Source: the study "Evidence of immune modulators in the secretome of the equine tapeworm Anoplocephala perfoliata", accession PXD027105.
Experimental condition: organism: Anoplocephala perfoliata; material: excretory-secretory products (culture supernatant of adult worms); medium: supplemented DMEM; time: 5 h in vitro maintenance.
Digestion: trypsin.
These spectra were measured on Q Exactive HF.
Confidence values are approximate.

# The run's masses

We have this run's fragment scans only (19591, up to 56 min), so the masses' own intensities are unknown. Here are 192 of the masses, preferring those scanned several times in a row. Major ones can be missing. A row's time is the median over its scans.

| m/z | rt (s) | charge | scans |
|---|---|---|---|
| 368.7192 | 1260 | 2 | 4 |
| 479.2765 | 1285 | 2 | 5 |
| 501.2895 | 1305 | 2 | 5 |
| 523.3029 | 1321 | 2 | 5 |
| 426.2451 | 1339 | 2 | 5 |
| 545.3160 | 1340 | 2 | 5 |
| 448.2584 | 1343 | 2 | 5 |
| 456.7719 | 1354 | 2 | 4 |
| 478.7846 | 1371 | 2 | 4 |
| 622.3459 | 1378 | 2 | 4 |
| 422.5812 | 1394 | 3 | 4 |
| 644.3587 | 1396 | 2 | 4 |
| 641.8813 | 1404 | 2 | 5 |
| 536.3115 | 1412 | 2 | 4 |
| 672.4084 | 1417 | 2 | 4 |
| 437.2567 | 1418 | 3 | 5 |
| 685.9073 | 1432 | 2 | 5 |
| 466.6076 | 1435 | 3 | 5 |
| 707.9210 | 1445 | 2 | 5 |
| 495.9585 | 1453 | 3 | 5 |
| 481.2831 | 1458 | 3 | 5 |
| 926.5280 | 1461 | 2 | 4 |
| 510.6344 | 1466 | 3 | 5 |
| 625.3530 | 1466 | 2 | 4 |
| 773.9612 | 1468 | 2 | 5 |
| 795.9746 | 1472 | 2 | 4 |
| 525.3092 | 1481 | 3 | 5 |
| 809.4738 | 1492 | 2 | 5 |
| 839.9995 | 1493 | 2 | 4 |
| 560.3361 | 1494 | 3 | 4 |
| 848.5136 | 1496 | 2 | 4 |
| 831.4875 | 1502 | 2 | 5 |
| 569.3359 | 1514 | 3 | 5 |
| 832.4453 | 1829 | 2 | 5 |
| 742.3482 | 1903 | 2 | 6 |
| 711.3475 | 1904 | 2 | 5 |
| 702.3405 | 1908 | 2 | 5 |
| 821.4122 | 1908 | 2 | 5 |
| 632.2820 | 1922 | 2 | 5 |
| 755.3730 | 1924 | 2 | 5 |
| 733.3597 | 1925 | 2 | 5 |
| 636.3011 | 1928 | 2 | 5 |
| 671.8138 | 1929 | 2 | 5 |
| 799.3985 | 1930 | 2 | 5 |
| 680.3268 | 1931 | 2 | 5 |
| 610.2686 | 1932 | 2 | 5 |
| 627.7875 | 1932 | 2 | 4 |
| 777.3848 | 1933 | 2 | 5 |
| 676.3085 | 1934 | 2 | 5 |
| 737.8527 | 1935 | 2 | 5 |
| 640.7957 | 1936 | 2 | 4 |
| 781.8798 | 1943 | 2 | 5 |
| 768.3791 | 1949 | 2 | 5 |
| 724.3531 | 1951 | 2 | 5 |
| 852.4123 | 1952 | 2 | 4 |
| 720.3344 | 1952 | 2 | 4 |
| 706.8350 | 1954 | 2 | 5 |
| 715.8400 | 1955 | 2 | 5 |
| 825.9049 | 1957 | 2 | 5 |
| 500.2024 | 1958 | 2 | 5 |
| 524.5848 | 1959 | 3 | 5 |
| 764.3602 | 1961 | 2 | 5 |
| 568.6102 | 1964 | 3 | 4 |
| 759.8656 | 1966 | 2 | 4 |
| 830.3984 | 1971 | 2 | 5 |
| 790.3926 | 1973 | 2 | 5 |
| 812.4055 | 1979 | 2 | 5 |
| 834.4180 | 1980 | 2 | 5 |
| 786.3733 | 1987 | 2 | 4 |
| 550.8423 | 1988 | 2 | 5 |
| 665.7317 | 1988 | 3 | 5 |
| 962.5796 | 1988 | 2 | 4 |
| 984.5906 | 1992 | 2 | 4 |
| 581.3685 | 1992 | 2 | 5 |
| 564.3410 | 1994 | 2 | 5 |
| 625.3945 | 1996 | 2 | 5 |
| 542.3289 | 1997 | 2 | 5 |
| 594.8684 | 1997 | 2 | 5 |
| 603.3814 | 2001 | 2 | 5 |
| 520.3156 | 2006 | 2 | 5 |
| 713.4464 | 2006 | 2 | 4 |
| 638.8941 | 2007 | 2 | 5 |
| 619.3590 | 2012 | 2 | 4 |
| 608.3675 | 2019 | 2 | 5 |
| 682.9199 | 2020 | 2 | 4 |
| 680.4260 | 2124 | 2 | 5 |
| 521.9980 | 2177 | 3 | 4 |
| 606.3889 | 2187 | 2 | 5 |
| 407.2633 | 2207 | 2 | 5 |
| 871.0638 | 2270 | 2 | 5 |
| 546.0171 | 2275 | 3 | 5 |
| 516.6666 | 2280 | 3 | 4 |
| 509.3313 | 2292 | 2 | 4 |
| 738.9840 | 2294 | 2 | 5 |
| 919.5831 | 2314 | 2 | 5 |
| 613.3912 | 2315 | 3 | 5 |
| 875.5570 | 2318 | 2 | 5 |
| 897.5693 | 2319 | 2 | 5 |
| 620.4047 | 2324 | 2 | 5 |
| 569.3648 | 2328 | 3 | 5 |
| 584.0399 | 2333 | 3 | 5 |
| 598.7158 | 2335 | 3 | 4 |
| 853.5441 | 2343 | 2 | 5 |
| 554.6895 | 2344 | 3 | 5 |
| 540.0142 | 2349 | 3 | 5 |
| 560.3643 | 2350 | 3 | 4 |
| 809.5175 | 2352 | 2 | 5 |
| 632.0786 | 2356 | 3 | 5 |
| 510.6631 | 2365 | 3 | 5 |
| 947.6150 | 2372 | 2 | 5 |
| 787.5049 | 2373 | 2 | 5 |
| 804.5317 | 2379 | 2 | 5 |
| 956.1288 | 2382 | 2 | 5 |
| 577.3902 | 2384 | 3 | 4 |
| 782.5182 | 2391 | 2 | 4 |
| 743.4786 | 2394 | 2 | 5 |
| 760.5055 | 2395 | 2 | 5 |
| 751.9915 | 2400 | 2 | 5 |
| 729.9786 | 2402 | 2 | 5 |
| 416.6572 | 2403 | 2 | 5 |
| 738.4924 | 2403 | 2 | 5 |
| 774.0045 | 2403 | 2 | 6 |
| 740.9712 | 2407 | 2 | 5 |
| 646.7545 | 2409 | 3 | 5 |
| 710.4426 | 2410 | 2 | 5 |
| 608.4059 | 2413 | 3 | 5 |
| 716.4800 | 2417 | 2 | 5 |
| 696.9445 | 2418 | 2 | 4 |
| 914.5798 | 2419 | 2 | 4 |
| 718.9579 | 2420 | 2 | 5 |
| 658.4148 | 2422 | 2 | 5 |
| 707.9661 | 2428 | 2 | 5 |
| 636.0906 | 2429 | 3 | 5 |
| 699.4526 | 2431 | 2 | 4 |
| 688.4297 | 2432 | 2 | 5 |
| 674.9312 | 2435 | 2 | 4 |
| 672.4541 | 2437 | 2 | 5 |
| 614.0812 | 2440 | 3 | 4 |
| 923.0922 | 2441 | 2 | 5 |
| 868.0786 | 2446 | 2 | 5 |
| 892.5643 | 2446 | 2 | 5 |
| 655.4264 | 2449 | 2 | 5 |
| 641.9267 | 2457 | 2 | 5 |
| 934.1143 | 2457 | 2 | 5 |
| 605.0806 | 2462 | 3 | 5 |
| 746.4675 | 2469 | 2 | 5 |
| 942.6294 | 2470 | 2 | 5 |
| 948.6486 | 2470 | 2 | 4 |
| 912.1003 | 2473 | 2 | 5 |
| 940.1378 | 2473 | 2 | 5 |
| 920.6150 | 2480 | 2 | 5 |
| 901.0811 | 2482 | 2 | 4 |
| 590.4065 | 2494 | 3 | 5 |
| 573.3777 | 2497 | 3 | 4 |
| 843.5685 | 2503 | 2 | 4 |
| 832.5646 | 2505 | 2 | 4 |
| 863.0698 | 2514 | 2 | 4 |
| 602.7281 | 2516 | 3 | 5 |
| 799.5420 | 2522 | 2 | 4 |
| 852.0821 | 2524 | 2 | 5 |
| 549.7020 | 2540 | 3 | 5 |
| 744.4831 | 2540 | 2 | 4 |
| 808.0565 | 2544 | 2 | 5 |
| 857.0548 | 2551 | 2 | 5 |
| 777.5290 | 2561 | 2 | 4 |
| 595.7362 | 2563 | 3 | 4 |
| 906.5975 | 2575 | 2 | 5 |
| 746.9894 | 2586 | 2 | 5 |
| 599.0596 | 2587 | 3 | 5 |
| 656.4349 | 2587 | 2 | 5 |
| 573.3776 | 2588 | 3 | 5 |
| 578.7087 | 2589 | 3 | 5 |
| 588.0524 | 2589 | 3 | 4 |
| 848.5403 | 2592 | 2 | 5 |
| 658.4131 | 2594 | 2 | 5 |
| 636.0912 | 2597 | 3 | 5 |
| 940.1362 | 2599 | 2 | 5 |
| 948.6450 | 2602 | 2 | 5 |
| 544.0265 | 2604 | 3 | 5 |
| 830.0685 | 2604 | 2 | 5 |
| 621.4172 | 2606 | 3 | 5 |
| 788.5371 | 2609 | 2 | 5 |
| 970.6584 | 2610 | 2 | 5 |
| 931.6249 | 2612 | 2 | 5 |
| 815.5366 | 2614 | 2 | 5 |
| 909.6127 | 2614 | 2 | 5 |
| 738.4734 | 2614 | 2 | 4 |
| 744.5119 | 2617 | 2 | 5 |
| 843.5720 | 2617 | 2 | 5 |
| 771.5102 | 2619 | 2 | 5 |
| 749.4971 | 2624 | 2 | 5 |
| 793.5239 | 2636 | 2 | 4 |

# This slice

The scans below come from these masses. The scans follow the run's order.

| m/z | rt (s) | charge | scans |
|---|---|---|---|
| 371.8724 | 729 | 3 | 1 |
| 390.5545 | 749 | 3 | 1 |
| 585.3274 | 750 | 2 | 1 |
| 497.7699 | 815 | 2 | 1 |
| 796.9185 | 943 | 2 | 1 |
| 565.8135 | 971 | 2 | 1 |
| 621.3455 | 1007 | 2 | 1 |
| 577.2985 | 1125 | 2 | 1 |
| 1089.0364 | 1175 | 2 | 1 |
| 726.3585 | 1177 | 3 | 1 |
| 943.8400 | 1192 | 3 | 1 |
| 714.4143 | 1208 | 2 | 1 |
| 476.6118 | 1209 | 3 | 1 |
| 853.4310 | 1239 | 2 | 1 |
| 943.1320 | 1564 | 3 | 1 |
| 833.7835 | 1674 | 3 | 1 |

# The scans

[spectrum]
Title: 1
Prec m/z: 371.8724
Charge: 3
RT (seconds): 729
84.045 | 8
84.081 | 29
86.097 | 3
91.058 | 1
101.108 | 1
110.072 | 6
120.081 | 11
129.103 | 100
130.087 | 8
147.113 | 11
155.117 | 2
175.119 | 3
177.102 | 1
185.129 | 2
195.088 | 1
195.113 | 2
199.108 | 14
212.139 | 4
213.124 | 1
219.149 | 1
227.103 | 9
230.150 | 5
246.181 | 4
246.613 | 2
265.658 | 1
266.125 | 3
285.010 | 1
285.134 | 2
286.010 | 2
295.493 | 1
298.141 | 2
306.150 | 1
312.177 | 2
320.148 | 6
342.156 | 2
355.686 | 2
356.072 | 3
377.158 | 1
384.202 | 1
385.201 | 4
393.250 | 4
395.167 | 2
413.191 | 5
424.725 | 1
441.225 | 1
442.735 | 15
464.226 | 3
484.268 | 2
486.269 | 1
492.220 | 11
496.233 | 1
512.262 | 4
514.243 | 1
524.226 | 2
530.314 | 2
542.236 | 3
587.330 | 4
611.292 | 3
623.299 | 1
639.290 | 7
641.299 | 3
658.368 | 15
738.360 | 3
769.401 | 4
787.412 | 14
Peak assignments: [(84.045, "imm(E-H2O)"), (84.081, "imm(K-NH3)"), (101.108, "imm(K)"), (110.072, "imm(H)"), (120.081, "imm(F)"), (129.103, "y1-H2O+"), (130.087, "y1-NH3+"), (147.113, "y1+"), (212.139, "b2-H2O+"), (213.124, "b2-NH3+"), (230.150, "b2+"), (246.181, "y2+"), (265.658, "y4++"), (266.125, "internal AGH"), (295.493, "y8+++"), (298.141, "internal PEA"), (342.156, "internal GHF"), (384.202, "internal HFV"), (385.201, "y7-H2O++"), (393.250, "y3+"), (395.167, "internal EAGH"), (413.191, "internal AGHF"), (441.225, "internal GHFV"), (442.735, "y8++"), (492.220, "internal PEAGH"), (530.314, "y4+"), (587.330, "y5+"), (639.290, "internal PEAGHF"), (658.368, "y6+"), (769.401, "y7-H2O+"), (787.412, "y7+")]
Putative peptide: TKPEAGHFVK (99%)

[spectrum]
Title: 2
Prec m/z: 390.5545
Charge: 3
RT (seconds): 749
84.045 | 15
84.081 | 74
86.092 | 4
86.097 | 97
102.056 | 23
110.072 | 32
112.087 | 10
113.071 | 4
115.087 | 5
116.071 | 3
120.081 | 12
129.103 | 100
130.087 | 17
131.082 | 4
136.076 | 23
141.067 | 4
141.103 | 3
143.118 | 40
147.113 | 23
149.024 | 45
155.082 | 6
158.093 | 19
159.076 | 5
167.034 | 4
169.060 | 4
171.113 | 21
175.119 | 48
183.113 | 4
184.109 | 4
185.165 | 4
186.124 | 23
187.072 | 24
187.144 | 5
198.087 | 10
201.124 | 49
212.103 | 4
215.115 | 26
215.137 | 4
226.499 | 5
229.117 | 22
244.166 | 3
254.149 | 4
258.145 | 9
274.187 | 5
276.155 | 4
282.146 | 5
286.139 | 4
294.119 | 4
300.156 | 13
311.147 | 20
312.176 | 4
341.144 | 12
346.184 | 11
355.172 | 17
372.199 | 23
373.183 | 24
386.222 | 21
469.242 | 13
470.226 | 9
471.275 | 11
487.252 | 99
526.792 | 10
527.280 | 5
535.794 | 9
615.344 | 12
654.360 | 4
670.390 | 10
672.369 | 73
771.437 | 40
Peak assignments: [(84.045, "imm(E-H2O)"), (84.081, "imm(K-NH3)"), (86.097, "imm(L/I)"), (102.056, "imm(E)"), (129.103, "y1-H2O+"), (130.087, "y1-NH3+"), (143.118, "internal GI-CO"), (147.113, "y1+"), (159.076, "internal EG-CO"), (169.060, "internal EG-H2O"), (171.113, "internal GI"), (184.109, "internal PN-CO"), (186.124, "internal GK"), (187.072, "internal EG"), (201.124, "a2+"), (212.103, "internal PN"), (229.117, "b2+"), (258.145, "a3+"), (276.155, "y2+"), (282.146, "internal EGI-H2O"), (286.139, "b3+"), (300.156, "internal EGI"), (341.144, "internal PNE"), (386.222, "y7++"), (469.242, "y4-H2O+"), (470.226, "y4-NH3+"), (471.275, "y9++"), (487.252, "y4+"), (526.792, "y10-H2O++"), (527.280, "y10-NH3++"), (535.794, "y10++"), (615.344, "y5+"), (654.360, "y6-H2O+"), (672.369, "y6+"), (771.437, "y7+")]
Putative peptide: VEGIVGKPNEK (99%)

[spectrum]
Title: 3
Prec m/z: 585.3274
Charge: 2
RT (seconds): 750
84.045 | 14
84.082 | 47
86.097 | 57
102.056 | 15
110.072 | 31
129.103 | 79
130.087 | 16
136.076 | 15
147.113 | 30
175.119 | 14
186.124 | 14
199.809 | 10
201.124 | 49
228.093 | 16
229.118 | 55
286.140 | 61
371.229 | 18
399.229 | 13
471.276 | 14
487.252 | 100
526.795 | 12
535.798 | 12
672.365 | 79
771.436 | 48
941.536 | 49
Same neutral mass as scan 2, at another charge and at about the same time. The peaks in common include scan 2's b2+, b3+, y1+, y4+, y6+, y7+, y9++ and y10++.
Peak assignments: [(84.045, "imm(E-H2O)"), (84.082, "imm(K-NH3)"), (86.097, "imm(L/I)"), (102.056, "imm(E)"), (129.103, "y1-H2O+"), (130.087, "y1-NH3+"), (147.113, "y1+"), (186.124, "internal GK"), (201.124, "a2+"), (229.118, "b2+"), (286.140, "b3+"), (371.229, "a4+"), (399.229, "b4+"), (471.276, "y9++"), (487.252, "y4+"), (526.795, "y10-H2O++"), (535.798, "y10++"), (672.365, "y6+"), (771.436, "y7+"), (941.536, "y9+")]
Putative peptide: VEGIVGKPNEK (99%)

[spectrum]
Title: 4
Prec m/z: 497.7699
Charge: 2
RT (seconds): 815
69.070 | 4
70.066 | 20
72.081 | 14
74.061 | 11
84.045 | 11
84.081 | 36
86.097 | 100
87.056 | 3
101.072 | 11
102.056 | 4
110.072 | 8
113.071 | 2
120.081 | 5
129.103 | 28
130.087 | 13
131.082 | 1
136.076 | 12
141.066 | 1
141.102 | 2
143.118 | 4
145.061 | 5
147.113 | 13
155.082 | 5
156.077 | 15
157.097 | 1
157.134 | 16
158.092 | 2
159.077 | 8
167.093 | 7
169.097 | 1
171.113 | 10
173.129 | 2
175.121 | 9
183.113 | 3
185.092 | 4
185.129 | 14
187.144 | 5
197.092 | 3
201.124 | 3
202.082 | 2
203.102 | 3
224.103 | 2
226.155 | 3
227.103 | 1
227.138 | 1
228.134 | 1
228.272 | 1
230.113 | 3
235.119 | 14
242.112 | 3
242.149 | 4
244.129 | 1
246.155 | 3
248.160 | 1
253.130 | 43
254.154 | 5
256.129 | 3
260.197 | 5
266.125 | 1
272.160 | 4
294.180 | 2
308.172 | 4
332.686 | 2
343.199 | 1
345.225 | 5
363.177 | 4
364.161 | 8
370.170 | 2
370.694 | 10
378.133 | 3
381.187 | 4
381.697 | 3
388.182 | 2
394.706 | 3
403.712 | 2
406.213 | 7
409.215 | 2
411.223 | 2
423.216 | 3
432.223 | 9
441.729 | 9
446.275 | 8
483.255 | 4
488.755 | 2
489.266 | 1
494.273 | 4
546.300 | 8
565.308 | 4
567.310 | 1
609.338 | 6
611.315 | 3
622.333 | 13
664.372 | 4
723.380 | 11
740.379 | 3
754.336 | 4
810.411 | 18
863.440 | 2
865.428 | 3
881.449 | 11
Peak assignments: [(72.081, "imm(V)"), (74.061, "imm(T)"), (86.097, "imm(L/I)"), (87.056, "imm(N)"), (136.076, "imm(Y)"), (157.134, "a2+"), (158.092, "y1-NH3+"), (175.121, "y1+"), (185.129, "b2+"), (246.155, "y2+"), (254.154, "b3-H2O+"), (272.160, "b3+"), (345.225, "y3+"), (432.223, "y8-H2O++"), (446.275, "y4+"), (609.338, "y5+"), (723.380, "y6+"), (810.411, "y7+"), (863.440, "y8-H2O+"), (881.449, "y8+")]
Putative peptide: LASNYTVAR (99%)

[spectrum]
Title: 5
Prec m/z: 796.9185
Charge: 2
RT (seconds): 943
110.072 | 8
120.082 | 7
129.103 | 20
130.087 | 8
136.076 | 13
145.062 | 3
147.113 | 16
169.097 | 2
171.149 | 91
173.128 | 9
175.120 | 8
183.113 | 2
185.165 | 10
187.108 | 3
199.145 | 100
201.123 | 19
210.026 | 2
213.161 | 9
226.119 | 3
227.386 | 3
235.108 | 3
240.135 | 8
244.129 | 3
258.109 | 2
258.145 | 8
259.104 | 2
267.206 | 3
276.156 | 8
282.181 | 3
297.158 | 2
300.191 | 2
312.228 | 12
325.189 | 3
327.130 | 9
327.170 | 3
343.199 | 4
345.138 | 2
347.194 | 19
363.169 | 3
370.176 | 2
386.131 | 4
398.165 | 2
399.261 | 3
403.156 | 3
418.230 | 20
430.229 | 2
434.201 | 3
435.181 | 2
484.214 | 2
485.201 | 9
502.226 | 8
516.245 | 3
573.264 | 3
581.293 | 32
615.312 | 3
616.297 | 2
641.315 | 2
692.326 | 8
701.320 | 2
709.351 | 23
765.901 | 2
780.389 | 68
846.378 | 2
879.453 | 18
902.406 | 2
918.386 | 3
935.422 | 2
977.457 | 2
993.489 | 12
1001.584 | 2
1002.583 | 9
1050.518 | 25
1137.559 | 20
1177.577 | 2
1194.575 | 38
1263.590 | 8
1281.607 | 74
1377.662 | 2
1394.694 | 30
Peak assignments: [(129.103, "y1-H2O+"), (130.087, "y1-NH3+"), (136.076, "imm(Y)"), (145.062, "internal SG"), (147.113, "y1+"), (171.149, "a2+"), (173.128, "internal IS-CO"), (183.113, "internal IS-H2O"), (185.165, "internal VI-CO"), (199.145, "b2+"), (201.123, "internal IS"), (213.161, "internal VI"), (235.108, "internal YA"), (258.145, "y2-H2O+"), (259.104, "internal SGN"), (276.156, "y2+"), (282.181, "internal VIS-H2O"), (300.191, "internal VIS"), (312.228, "b3+"), (347.194, "y3+"), (363.169, "internal AQY"), (399.261, "b4+"), (418.230, "y4+"), (434.201, "internal AQYA"), (581.293, "y5+"), (692.326, "y6-NH3+"), (709.351, "y6+"), (780.389, "y7+"), (879.453, "y8+"), (1050.518, "y10+"), (1137.559, "y11+"), (1194.575, "y12+"), (1263.590, "y13-H2O+"), (1281.607, "y13+"), (1377.662, "y14-NH3+"), (1394.694, "y14+")]
Putative peptide: VVISGSGNVAQYAAEK (99%)

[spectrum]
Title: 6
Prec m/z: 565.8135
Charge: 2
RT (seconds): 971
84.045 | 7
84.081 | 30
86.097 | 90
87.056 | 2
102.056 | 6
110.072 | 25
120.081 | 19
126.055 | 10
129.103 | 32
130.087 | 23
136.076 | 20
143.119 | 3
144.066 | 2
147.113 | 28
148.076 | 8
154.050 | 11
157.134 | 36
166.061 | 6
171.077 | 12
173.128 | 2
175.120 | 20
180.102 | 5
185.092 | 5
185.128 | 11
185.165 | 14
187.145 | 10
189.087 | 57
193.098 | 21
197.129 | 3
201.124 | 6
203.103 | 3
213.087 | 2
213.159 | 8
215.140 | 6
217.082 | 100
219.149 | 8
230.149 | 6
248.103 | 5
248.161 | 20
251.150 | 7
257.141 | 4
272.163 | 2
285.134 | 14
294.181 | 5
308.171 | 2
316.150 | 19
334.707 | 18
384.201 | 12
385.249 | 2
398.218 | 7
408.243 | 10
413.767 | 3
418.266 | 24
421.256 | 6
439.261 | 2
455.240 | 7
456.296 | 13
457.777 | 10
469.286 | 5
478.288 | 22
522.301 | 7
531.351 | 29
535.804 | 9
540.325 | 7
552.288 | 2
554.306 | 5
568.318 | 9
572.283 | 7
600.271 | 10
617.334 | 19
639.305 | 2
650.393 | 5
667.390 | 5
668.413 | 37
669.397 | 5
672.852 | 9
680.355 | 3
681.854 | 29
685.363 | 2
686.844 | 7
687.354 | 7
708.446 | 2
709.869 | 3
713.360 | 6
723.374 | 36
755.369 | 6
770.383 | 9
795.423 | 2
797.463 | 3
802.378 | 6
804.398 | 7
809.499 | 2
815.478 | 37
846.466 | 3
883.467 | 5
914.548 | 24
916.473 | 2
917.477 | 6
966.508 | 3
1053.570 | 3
Peak assignments: [(84.045, "imm(E-H2O)"), (84.081, "imm(K-NH3)"), (86.097, "imm(L/I)"), (102.056, "imm(E)"), (110.072, "imm(H)"), (120.081, "imm(F)"), (129.103, "y1-H2O+"), (130.087, "y1-NH3+"), (147.113, "y1+"), (187.145, "internal LT-CO"), (189.087, "a2+"), (197.129, "internal LT-H2O"), (215.140, "internal LT"), (217.082, "b2+"), (230.149, "y2-H2O+"), (248.161, "y2+"), (251.150, "internal HL"), (257.141, "internal FH-CO"), (272.163, "internal GLT"), (285.134, "internal FH"), (308.171, "internal HLG"), (316.150, "b3+"), (334.707, "y6++"), (384.201, "internal VFH"), (398.218, "internal FHL"), (408.243, "y7++"), (418.266, "y4+"), (421.256, "internal HLGL"), (455.240, "internal FHLG"), (457.777, "y8++"), (522.301, "y9++"), (531.351, "y5+"), (650.393, "y6-H2O+"), (668.413, "y6+"), (685.363, "a6+"), (713.360, "b6+"), (770.383, "b7+"), (797.463, "y7-H2O+"), (815.478, "y7+"), (883.467, "b8+"), (914.548, "y8+"), (966.508, "b9-H2O+")]
Putative peptide: SEVFHLGLTK (99%)

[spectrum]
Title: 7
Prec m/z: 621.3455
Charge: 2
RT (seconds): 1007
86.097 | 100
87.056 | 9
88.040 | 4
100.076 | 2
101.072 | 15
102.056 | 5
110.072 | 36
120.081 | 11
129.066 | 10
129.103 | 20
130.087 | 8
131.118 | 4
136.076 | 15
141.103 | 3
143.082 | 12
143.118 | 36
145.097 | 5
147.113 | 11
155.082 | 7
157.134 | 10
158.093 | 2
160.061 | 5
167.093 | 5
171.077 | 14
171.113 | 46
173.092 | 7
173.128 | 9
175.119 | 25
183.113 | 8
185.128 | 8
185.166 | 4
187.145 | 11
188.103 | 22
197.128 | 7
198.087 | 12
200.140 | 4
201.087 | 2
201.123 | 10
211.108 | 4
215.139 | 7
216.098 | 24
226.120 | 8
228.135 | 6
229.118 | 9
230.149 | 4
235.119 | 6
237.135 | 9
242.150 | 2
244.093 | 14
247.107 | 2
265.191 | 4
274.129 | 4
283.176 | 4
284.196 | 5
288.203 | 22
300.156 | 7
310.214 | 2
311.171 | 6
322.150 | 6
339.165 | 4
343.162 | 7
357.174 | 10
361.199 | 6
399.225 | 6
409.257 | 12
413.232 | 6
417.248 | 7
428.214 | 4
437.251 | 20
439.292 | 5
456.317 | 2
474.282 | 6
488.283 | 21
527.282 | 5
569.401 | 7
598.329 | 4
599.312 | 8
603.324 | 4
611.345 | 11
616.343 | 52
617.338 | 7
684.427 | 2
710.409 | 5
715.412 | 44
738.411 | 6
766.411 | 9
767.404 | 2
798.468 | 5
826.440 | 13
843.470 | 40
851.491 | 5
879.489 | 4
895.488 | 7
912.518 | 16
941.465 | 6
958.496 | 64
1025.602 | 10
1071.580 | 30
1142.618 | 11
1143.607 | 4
Peak assignments: [(86.097, "imm(L/I)"), (88.040, "imm(D)"), (101.072, "imm(Q)"), (102.056, "imm(E)"), (143.118, "a2+"), (157.134, "internal AL-CO"), (158.093, "y1-NH3+"), (171.113, "b2+"), (173.092, "internal AE-CO"), (175.119, "y1+"), (185.128, "internal AL"), (200.140, "internal QV-CO"), (201.087, "internal AE"), (201.123, "internal LD-CO"), (216.098, "internal DQ-CO"), (228.135, "internal QV"), (229.118, "internal LD"), (244.093, "internal DQ"), (284.196, "b3+"), (288.203, "y2+"), (300.156, "internal ALD"), (343.162, "internal DQV"), (399.225, "b4+"), (413.232, "y7-H2O++"), (417.248, "y3+"), (428.214, "internal ALDQ"), (488.283, "y4+"), (527.282, "b5+"), (598.329, "y5-H2O+"), (599.312, "y5-NH3+"), (616.343, "y5+"), (715.412, "y6+"), (826.440, "y7-NH3+"), (843.470, "y7+"), (941.465, "y8-NH3+"), (958.496, "y8+"), (1071.580, "y9+"), (1142.618, "y10+")]
Putative peptide: VALDQVQAEIR (99%)

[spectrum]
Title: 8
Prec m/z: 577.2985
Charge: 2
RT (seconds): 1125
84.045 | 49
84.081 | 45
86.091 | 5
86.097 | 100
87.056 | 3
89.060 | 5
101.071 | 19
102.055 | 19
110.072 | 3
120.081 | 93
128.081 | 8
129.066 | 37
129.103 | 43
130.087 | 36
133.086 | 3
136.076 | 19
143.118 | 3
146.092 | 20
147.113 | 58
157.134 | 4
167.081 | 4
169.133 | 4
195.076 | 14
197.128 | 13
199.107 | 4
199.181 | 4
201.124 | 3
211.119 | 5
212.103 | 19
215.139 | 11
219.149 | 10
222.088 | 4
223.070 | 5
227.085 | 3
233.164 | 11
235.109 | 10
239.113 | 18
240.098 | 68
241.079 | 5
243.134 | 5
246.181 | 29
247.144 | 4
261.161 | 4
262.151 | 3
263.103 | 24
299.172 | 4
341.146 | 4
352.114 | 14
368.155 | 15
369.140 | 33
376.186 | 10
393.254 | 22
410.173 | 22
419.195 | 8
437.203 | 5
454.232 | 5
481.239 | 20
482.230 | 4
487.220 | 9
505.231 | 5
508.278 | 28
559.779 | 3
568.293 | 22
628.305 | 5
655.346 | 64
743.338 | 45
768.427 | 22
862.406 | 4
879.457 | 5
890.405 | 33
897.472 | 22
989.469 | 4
Peak assignments: [(84.045, "imm(E-H2O)"), (84.081, "imm(K-NH3)"), (86.097, "imm(L/I)"), (101.071, "a1+"), (102.055, "imm(E)"), (120.081, "imm(F)"), (129.103, "y1-H2O+"), (130.087, "y1-NH3+"), (147.113, "y1+"), (215.139, "internal EI-CO"), (219.149, "internal FV-CO"), (233.164, "internal IF-CO"), (235.109, "internal FD-CO"), (239.113, "b2-H2O+"), (240.098, "b2-NH3+"), (243.134, "internal EI"), (246.181, "y2+"), (247.144, "internal FV"), (261.161, "internal IF"), (263.103, "internal FD"), (368.155, "b3-H2O+"), (369.140, "b3-NH3+"), (376.186, "internal IFD"), (393.254, "y3+"), (410.173, "internal FDF"), (481.239, "b4-H2O+"), (482.230, "b4-NH3+"), (505.231, "internal EIFD"), (508.278, "y4+"), (568.293, "parent-H2O++"), (628.305, "b5-H2O+"), (655.346, "y5+"), (743.338, "b6-H2O+"), (768.427, "y6+"), (879.457, "y7-H2O+"), (890.405, "b7-H2O+"), (897.472, "y7+"), (989.469, "b8-H2O+")]
Putative peptide: QQEIFDFVK (99%)

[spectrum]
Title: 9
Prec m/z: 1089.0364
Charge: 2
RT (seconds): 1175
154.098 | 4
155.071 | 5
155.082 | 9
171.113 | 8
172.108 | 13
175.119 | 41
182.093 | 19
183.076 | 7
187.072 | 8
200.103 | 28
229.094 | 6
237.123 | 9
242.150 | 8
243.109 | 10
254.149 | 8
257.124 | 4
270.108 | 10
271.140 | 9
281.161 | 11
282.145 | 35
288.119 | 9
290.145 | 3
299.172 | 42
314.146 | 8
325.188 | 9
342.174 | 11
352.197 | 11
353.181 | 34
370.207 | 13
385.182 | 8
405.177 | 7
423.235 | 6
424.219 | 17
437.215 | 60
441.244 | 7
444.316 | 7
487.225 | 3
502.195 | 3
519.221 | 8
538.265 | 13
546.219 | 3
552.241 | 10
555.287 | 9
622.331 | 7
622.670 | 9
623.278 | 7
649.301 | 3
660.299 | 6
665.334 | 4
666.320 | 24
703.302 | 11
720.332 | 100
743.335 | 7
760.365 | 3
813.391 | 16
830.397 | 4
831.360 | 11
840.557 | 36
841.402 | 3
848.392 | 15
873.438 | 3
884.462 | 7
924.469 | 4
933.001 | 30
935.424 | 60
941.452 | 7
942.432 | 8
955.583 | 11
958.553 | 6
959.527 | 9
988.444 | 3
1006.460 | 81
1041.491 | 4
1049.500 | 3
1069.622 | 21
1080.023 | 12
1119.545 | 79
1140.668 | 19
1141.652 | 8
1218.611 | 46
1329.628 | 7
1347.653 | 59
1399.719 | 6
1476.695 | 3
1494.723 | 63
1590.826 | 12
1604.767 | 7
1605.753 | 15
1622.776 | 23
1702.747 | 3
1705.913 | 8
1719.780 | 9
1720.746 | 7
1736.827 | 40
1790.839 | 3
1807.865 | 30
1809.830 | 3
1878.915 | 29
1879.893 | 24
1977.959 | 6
Peak assignments: [(171.113, "internal AV"), (172.108, "a2+"), (175.119, "y1+"), (182.093, "b2-H2O+"), (183.076, "b2-NH3+"), (187.072, "internal AD"), (200.103, "b2+"), (242.150, "internal AVA"), (243.109, "internal NQ"), (257.124, "internal AAN"), (281.161, "b3-H2O+"), (282.145, "b3-NH3+"), (290.145, "y2+"), (299.172, "b3+"), (314.146, "internal ANQ"), (352.197, "b4-H2O+"), (353.181, "b4-NH3+"), (370.207, "b4+"), (385.182, "internal AANQ"), (405.177, "internal QFE"), (423.235, "b5-H2O+"), (424.219, "b5-NH3+"), (437.215, "y3+"), (441.244, "b5+"), (519.221, "internal NQFE"), (538.265, "b6-NH3+"), (546.219, "internal PADFD"), (552.241, "y4+"), (555.287, "b6+"), (623.278, "y5+"), (665.334, "b7-H2O+"), (666.320, "b7-NH3+"), (703.302, "y6-NH3+"), (720.332, "y6+"), (813.391, "b8-NH3+"), (831.360, "y7-NH3+"), (848.392, "y7+"), (935.424, "y8+"), (941.452, "b9-H2O+"), (942.432, "b9-NH3+"), (988.444, "y9-H2O+"), (1006.460, "y9+"), (1041.491, "b10-NH3+"), (1080.023, "parent-H2O++"), (1119.545, "y10+"), (1218.611, "y11+"), (1347.653, "y12+"), (1494.723, "y13+"), (1604.767, "y14-H2O+"), (1605.753, "y14-NH3+"), (1622.776, "y14+"), (1736.827, "y15+"), (1790.839, "y16-NH3+"), (1807.865, "y16+"), (1878.915, "y17+"), (1977.959, "y18+")]
Putative peptide: QAVAANQFEVLASQPADFDR (99%)

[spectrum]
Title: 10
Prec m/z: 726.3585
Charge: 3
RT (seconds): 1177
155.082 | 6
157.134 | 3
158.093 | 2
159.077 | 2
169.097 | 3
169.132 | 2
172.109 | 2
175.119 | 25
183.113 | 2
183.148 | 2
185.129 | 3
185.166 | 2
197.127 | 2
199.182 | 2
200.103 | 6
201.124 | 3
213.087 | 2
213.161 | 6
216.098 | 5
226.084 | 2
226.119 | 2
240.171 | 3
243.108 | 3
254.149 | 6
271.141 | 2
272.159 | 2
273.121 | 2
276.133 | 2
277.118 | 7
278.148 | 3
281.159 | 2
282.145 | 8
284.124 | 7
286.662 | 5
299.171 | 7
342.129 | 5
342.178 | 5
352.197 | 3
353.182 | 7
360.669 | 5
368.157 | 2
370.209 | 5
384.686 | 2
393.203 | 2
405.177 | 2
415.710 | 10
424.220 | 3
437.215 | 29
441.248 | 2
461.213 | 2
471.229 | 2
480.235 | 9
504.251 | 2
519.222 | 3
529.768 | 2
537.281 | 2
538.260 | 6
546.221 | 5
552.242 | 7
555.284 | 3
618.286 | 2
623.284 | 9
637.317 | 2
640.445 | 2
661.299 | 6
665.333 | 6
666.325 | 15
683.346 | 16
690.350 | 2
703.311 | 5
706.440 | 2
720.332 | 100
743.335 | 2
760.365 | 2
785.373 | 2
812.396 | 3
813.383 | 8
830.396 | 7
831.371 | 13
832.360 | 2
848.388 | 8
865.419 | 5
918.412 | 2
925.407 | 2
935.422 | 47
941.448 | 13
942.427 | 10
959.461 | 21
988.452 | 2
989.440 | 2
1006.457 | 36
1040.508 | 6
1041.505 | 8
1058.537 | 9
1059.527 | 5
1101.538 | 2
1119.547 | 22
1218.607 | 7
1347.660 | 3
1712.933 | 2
Same neutral mass as scan 9, in a different charge state and at about the same time. The peaks in common include that scan's y5+, y6+, y7+, y8+, y9+, y10+, y11+ and y12+.
Peak assignments: [(157.134, "internal LA-CO"), (158.093, "y1-NH3+"), (159.077, "internal AS"), (169.097, "internal PA"), (172.109, "a2+"), (175.119, "y1+"), (185.129, "internal LA"), (185.166, "internal VL-CO"), (200.103, "b2+"), (213.161, "internal VL"), (216.098, "internal SQ"), (226.119, "internal QP"), (243.108, "internal NQ"), (254.149, "internal LAS-H2O"), (272.159, "internal LAS"), (273.121, "y2-NH3+"), (276.133, "internal QF"), (277.118, "internal FE"), (281.159, "b3-H2O+"), (282.145, "b3-NH3+"), (284.124, "internal PAD"), (299.171, "b3+"), (352.197, "b4-H2O+"), (353.182, "b4-NH3+"), (360.669, "y6++"), (370.209, "b4+"), (405.177, "internal QFE"), (424.220, "b5-NH3+"), (437.215, "y3+"), (441.248, "b5+"), (461.213, "internal ANQF"), (519.222, "internal NQFE"), (537.281, "b6-H2O+"), (538.260, "b6-NH3+"), (546.221, "internal PADFD"), (552.242, "y4+"), (555.284, "b6+"), (623.284, "y5+"), (665.333, "b7-H2O+"), (666.325, "b7-NH3+"), (683.346, "b7+"), (703.311, "y6-NH3+"), (720.332, "y6+"), (812.396, "b8-H2O+"), (813.383, "b8-NH3+"), (831.371, "y7-NH3+"), (848.388, "y7+"), (935.422, "y8+"), (941.448, "b9-H2O+"), (942.427, "b9-NH3+"), (959.461, "b9+"), (988.452, "y9-H2O+"), (989.440, "y9-NH3+"), (1006.457, "y9+"), (1040.508, "b10-H2O+"), (1041.505, "b10-NH3+"), (1058.537, "b10+"), (1101.538, "y10-H2O+"), (1119.547, "y10+"), (1218.607, "y11+"), (1347.660, "y12+")]
Putative peptide: QAVAANQFEVLASQPADFDR (99%)

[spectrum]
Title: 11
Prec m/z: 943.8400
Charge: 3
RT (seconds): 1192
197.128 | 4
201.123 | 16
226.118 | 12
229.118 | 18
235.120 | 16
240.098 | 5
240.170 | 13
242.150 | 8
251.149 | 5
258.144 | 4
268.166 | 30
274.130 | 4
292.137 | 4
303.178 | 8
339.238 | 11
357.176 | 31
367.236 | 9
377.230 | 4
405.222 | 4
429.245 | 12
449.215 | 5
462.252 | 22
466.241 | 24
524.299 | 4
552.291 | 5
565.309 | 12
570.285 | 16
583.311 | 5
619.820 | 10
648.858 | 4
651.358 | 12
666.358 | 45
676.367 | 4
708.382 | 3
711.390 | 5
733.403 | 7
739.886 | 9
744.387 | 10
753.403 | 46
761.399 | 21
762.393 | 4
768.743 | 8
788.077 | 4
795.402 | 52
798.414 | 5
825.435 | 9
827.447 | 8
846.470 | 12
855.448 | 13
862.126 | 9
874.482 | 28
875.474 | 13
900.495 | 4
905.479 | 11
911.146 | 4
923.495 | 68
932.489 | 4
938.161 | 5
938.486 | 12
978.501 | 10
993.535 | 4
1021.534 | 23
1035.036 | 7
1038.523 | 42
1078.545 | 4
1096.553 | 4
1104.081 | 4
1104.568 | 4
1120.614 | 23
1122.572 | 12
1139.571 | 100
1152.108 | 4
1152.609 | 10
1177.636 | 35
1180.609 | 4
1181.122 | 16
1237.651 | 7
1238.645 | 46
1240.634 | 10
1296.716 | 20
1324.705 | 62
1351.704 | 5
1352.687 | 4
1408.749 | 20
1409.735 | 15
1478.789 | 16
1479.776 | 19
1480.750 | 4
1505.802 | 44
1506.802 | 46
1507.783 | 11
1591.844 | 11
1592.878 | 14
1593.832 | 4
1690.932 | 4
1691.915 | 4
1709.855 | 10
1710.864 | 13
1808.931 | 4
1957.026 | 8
Peak assignments: -
Putative peptide: unknown

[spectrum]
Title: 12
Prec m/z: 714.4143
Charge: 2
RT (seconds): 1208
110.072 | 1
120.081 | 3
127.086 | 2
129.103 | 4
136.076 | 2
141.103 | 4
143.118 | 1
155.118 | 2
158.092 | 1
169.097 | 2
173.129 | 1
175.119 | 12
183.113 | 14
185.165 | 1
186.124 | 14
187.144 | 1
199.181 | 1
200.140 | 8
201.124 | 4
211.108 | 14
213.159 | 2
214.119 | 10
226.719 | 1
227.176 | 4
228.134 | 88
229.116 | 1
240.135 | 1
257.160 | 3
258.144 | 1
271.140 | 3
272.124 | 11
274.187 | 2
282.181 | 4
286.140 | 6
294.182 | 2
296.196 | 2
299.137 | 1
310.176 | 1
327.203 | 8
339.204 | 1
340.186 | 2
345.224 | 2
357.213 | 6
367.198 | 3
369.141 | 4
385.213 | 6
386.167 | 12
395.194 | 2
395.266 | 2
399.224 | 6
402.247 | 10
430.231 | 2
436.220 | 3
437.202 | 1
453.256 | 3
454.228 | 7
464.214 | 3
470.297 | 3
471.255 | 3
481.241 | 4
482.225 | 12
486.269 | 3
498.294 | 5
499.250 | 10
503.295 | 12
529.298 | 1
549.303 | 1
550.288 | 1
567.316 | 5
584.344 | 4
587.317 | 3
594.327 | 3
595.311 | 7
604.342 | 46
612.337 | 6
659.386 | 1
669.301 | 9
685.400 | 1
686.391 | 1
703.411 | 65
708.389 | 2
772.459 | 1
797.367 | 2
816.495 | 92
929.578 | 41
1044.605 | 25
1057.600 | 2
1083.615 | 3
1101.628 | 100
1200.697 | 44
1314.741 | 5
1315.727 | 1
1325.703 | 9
Peak assignments: [(158.092, "y1-NH3+"), (173.129, "internal VT-CO"), (175.119, "y1+"), (183.113, "internal VT-H2O"), (185.165, "internal LV-CO"), (186.124, "internal NV-CO"), (199.181, "internal IL-CO"), (200.140, "a2+"), (201.124, "internal VT"), (211.108, "b2-NH3+"), (213.159, "internal LV"), (214.119, "internal NV"), (227.176, "internal IL"), (228.134, "b2+"), (257.160, "y2-NH3+"), (271.140, "internal NVG"), (272.124, "internal VGD"), (274.187, "y2+"), (286.140, "internal GDI"), (310.176, "b3-NH3+"), (327.203, "b3+"), (345.224, "y3+"), (367.198, "b4-NH3+"), (386.167, "internal NVGD"), (399.224, "internal GDIL"), (402.247, "y4+"), (471.255, "a5+"), (481.241, "b5-H2O+"), (482.225, "b5-NH3+"), (486.269, "y5-NH3+"), (499.250, "b5+"), (503.295, "y5+"), (584.344, "a6+"), (587.317, "y6-NH3+"), (594.327, "b6-H2O+"), (595.311, "b6-NH3+"), (604.342, "y6+"), (612.337, "b6+"), (685.400, "y7-H2O+"), (686.391, "y7-NH3+"), (703.411, "y7+"), (708.389, "b7-NH3+"), (816.495, "y8+"), (929.578, "y9+"), (1044.605, "y10+"), (1083.615, "b11+"), (1101.628, "y11+"), (1200.697, "y12+"), (1314.741, "y13+")]
Putative peptide: INVGDILVTTGAVR (99%)

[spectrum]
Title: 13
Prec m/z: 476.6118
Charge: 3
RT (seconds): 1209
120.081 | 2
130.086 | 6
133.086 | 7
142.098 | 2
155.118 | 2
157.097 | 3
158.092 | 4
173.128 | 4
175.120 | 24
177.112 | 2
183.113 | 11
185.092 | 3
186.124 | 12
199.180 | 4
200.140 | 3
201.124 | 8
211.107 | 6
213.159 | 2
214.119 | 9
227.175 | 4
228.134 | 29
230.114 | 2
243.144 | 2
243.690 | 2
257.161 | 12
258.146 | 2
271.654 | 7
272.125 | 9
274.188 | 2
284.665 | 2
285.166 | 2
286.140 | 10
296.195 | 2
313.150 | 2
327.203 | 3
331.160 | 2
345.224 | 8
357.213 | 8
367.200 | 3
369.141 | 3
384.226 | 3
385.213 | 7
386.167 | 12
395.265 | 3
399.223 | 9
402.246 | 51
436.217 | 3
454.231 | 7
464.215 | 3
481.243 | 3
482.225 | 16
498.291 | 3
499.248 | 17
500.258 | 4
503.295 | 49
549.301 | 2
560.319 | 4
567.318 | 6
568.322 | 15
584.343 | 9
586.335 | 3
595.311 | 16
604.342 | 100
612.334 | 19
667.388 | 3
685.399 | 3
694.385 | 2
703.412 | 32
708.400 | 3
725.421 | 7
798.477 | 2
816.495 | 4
Same neutral mass as scan 12, at another charge and at about the same time. Recurring here: that scan's y1+, y2+, y3+, y4+, y5+, y6+, y7+ and y8+.
Peak assignments: [(157.097, "internal VG"), (158.092, "y1-NH3+"), (173.128, "internal VT-CO"), (175.120, "y1+"), (183.113, "internal VT-H2O"), (186.124, "internal NV-CO"), (199.180, "internal IL-CO"), (200.140, "a2+"), (201.124, "internal VT"), (211.107, "b2-NH3+"), (213.159, "internal LV"), (214.119, "internal NV"), (227.175, "internal IL"), (228.134, "b2+"), (230.114, "internal TGA"), (243.144, "y5-H2O++"), (257.161, "y2-NH3+"), (272.125, "internal VGD"), (274.188, "y2+"), (286.140, "internal GDI"), (327.203, "b3+"), (331.160, "internal TTGA"), (345.224, "y3+"), (367.200, "b4-NH3+"), (384.226, "b4+"), (386.167, "internal NVGD"), (399.223, "internal GDIL"), (402.246, "y4+"), (481.243, "b5-H2O+"), (482.225, "b5-NH3+"), (499.248, "b5+"), (503.295, "y5+"), (584.343, "a6+"), (586.335, "y6-H2O+"), (595.311, "b6-NH3+"), (604.342, "y6+"), (612.334, "b6+"), (685.399, "y7-H2O+"), (703.412, "y7+"), (708.400, "b7-NH3+"), (725.421, "b7+"), (798.477, "y8-H2O+"), (816.495, "y8+")]
Putative peptide: INVGDILVTTGAVR (99%)

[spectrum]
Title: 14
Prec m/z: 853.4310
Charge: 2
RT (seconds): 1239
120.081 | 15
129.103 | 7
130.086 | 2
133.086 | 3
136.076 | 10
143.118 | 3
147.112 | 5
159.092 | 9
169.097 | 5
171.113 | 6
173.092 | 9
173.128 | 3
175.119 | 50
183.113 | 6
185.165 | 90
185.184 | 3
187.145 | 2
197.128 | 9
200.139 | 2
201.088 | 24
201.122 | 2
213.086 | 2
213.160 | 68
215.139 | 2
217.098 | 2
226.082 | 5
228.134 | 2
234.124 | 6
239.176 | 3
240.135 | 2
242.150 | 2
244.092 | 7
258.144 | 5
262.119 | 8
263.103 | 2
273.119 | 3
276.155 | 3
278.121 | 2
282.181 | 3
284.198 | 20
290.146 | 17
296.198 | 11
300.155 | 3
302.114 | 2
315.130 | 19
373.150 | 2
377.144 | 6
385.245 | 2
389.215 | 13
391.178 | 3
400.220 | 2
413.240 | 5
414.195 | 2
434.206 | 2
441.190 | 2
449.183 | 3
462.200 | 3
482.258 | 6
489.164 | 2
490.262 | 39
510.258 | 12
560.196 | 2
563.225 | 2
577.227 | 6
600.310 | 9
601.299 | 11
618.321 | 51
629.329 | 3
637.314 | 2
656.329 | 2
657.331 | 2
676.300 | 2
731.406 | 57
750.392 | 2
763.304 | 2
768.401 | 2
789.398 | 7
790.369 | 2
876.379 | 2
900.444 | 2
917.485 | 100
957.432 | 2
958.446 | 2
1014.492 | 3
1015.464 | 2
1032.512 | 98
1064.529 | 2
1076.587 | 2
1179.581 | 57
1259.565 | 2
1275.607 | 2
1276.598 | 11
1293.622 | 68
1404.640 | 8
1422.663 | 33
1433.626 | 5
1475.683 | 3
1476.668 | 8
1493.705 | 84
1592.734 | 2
Peak assignments: [(120.081, "imm(F)"), (143.118, "internal VA-CO"), (159.092, "imm(W)"), (171.113, "internal VA"), (173.092, "internal AE-CO"), (173.128, "internal TV-CO"), (175.119, "y1+"), (183.113, "internal TV-H2O"), (185.165, "a2+"), (201.088, "internal AE"), (201.122, "internal TV"), (213.160, "b2+"), (226.082, "internal EN-H2O"), (234.124, "internal NF-CO"), (242.150, "internal IQ"), (244.092, "internal EN"), (262.119, "internal NF"), (263.103, "internal FD"), (273.119, "y2-NH3+"), (284.198, "b3+"), (290.146, "y2+"), (300.155, "internal VAE"), (302.114, "internal DW"), (315.130, "internal AEN"), (377.144, "internal NFD"), (385.245, "a4+"), (389.215, "y3+"), (413.240, "b4+"), (449.183, "internal FDW"), (462.200, "internal AENF"), (490.262, "y4+"), (510.258, "b5-NH3+"), (563.225, "internal NFDW"), (600.310, "y5-H2O+"), (601.299, "y5-NH3+"), (618.321, "y5+"), (657.331, "b6-NH3+"), (731.406, "y6+"), (917.485, "y7+"), (1014.492, "y8-H2O+"), (1032.512, "y8+"), (1179.581, "y9+"), (1275.607, "y10-H2O+"), (1276.598, "y10-NH3+"), (1293.622, "y10+"), (1422.663, "y11+"), (1475.683, "y12-H2O+"), (1476.668, "y12-NH3+"), (1493.705, "y12+")]
Putative peptide: LVAENFDWIQTVDR (99%)

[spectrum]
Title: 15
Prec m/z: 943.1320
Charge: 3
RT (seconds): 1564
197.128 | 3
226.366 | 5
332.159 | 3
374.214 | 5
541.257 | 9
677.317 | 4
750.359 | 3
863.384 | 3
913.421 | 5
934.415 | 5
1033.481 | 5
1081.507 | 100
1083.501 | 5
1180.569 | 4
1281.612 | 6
Peak assignments: [(197.128, "internal VP"), (332.159, "internal PAY"), (374.214, "y3+"), (541.257, "y9++"), (677.317, "b6+"), (750.359, "y6+"), (863.384, "b8+"), (913.421, "y7+"), (934.415, "b9+"), (1033.481, "b10+"), (1081.507, "y9+"), (1180.569, "y10+"), (1281.612, "y11+")]
Putative peptide: TAEDFLGEAVTEAVITVPAYFNDAQR (90%)

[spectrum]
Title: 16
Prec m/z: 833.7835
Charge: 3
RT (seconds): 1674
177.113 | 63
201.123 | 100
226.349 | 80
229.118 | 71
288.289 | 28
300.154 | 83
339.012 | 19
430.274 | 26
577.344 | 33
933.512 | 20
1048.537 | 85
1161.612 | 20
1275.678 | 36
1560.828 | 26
Peak assignments: [(201.123, "a2+"), (229.118, "b2+"), (300.154, "b3+"), (430.274, "y4+"), (577.344, "y5+"), (933.512, "y8+"), (1048.537, "y9+"), (1161.612, "y10+"), (1560.828, "y14+")]
Putative peptide: DLALNDALIITANLDENLFLAAR (90%)

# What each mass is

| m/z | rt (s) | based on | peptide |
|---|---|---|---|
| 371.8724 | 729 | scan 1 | TKPEAGHFVK |
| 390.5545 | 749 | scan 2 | VEGIVGKPNEK |
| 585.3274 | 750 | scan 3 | VEGIVGKPNEK |
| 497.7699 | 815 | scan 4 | LASNYTVAR |
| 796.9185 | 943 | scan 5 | VVISGSGNVAQYAAEK |
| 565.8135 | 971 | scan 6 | SEVFHLGLTK |
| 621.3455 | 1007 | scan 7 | VALDQVQAEIR |
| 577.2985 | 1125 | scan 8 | QQEIFDFVK |
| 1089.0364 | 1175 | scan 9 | QAVAANQFEVLASQPADFDR |
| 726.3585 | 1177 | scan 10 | QAVAANQFEVLASQPADFDR |
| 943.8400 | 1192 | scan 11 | not assigned |
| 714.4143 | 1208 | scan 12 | INVGDILVTTGAVR |
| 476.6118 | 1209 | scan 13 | INVGDILVTTGAVR |
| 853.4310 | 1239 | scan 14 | LVAENFDWIQTVDR |
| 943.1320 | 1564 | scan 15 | TAEDFLGEAVTEAVITVPAYFNDAQR |
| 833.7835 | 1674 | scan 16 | DLALNDALIITANLDENLFLAAR |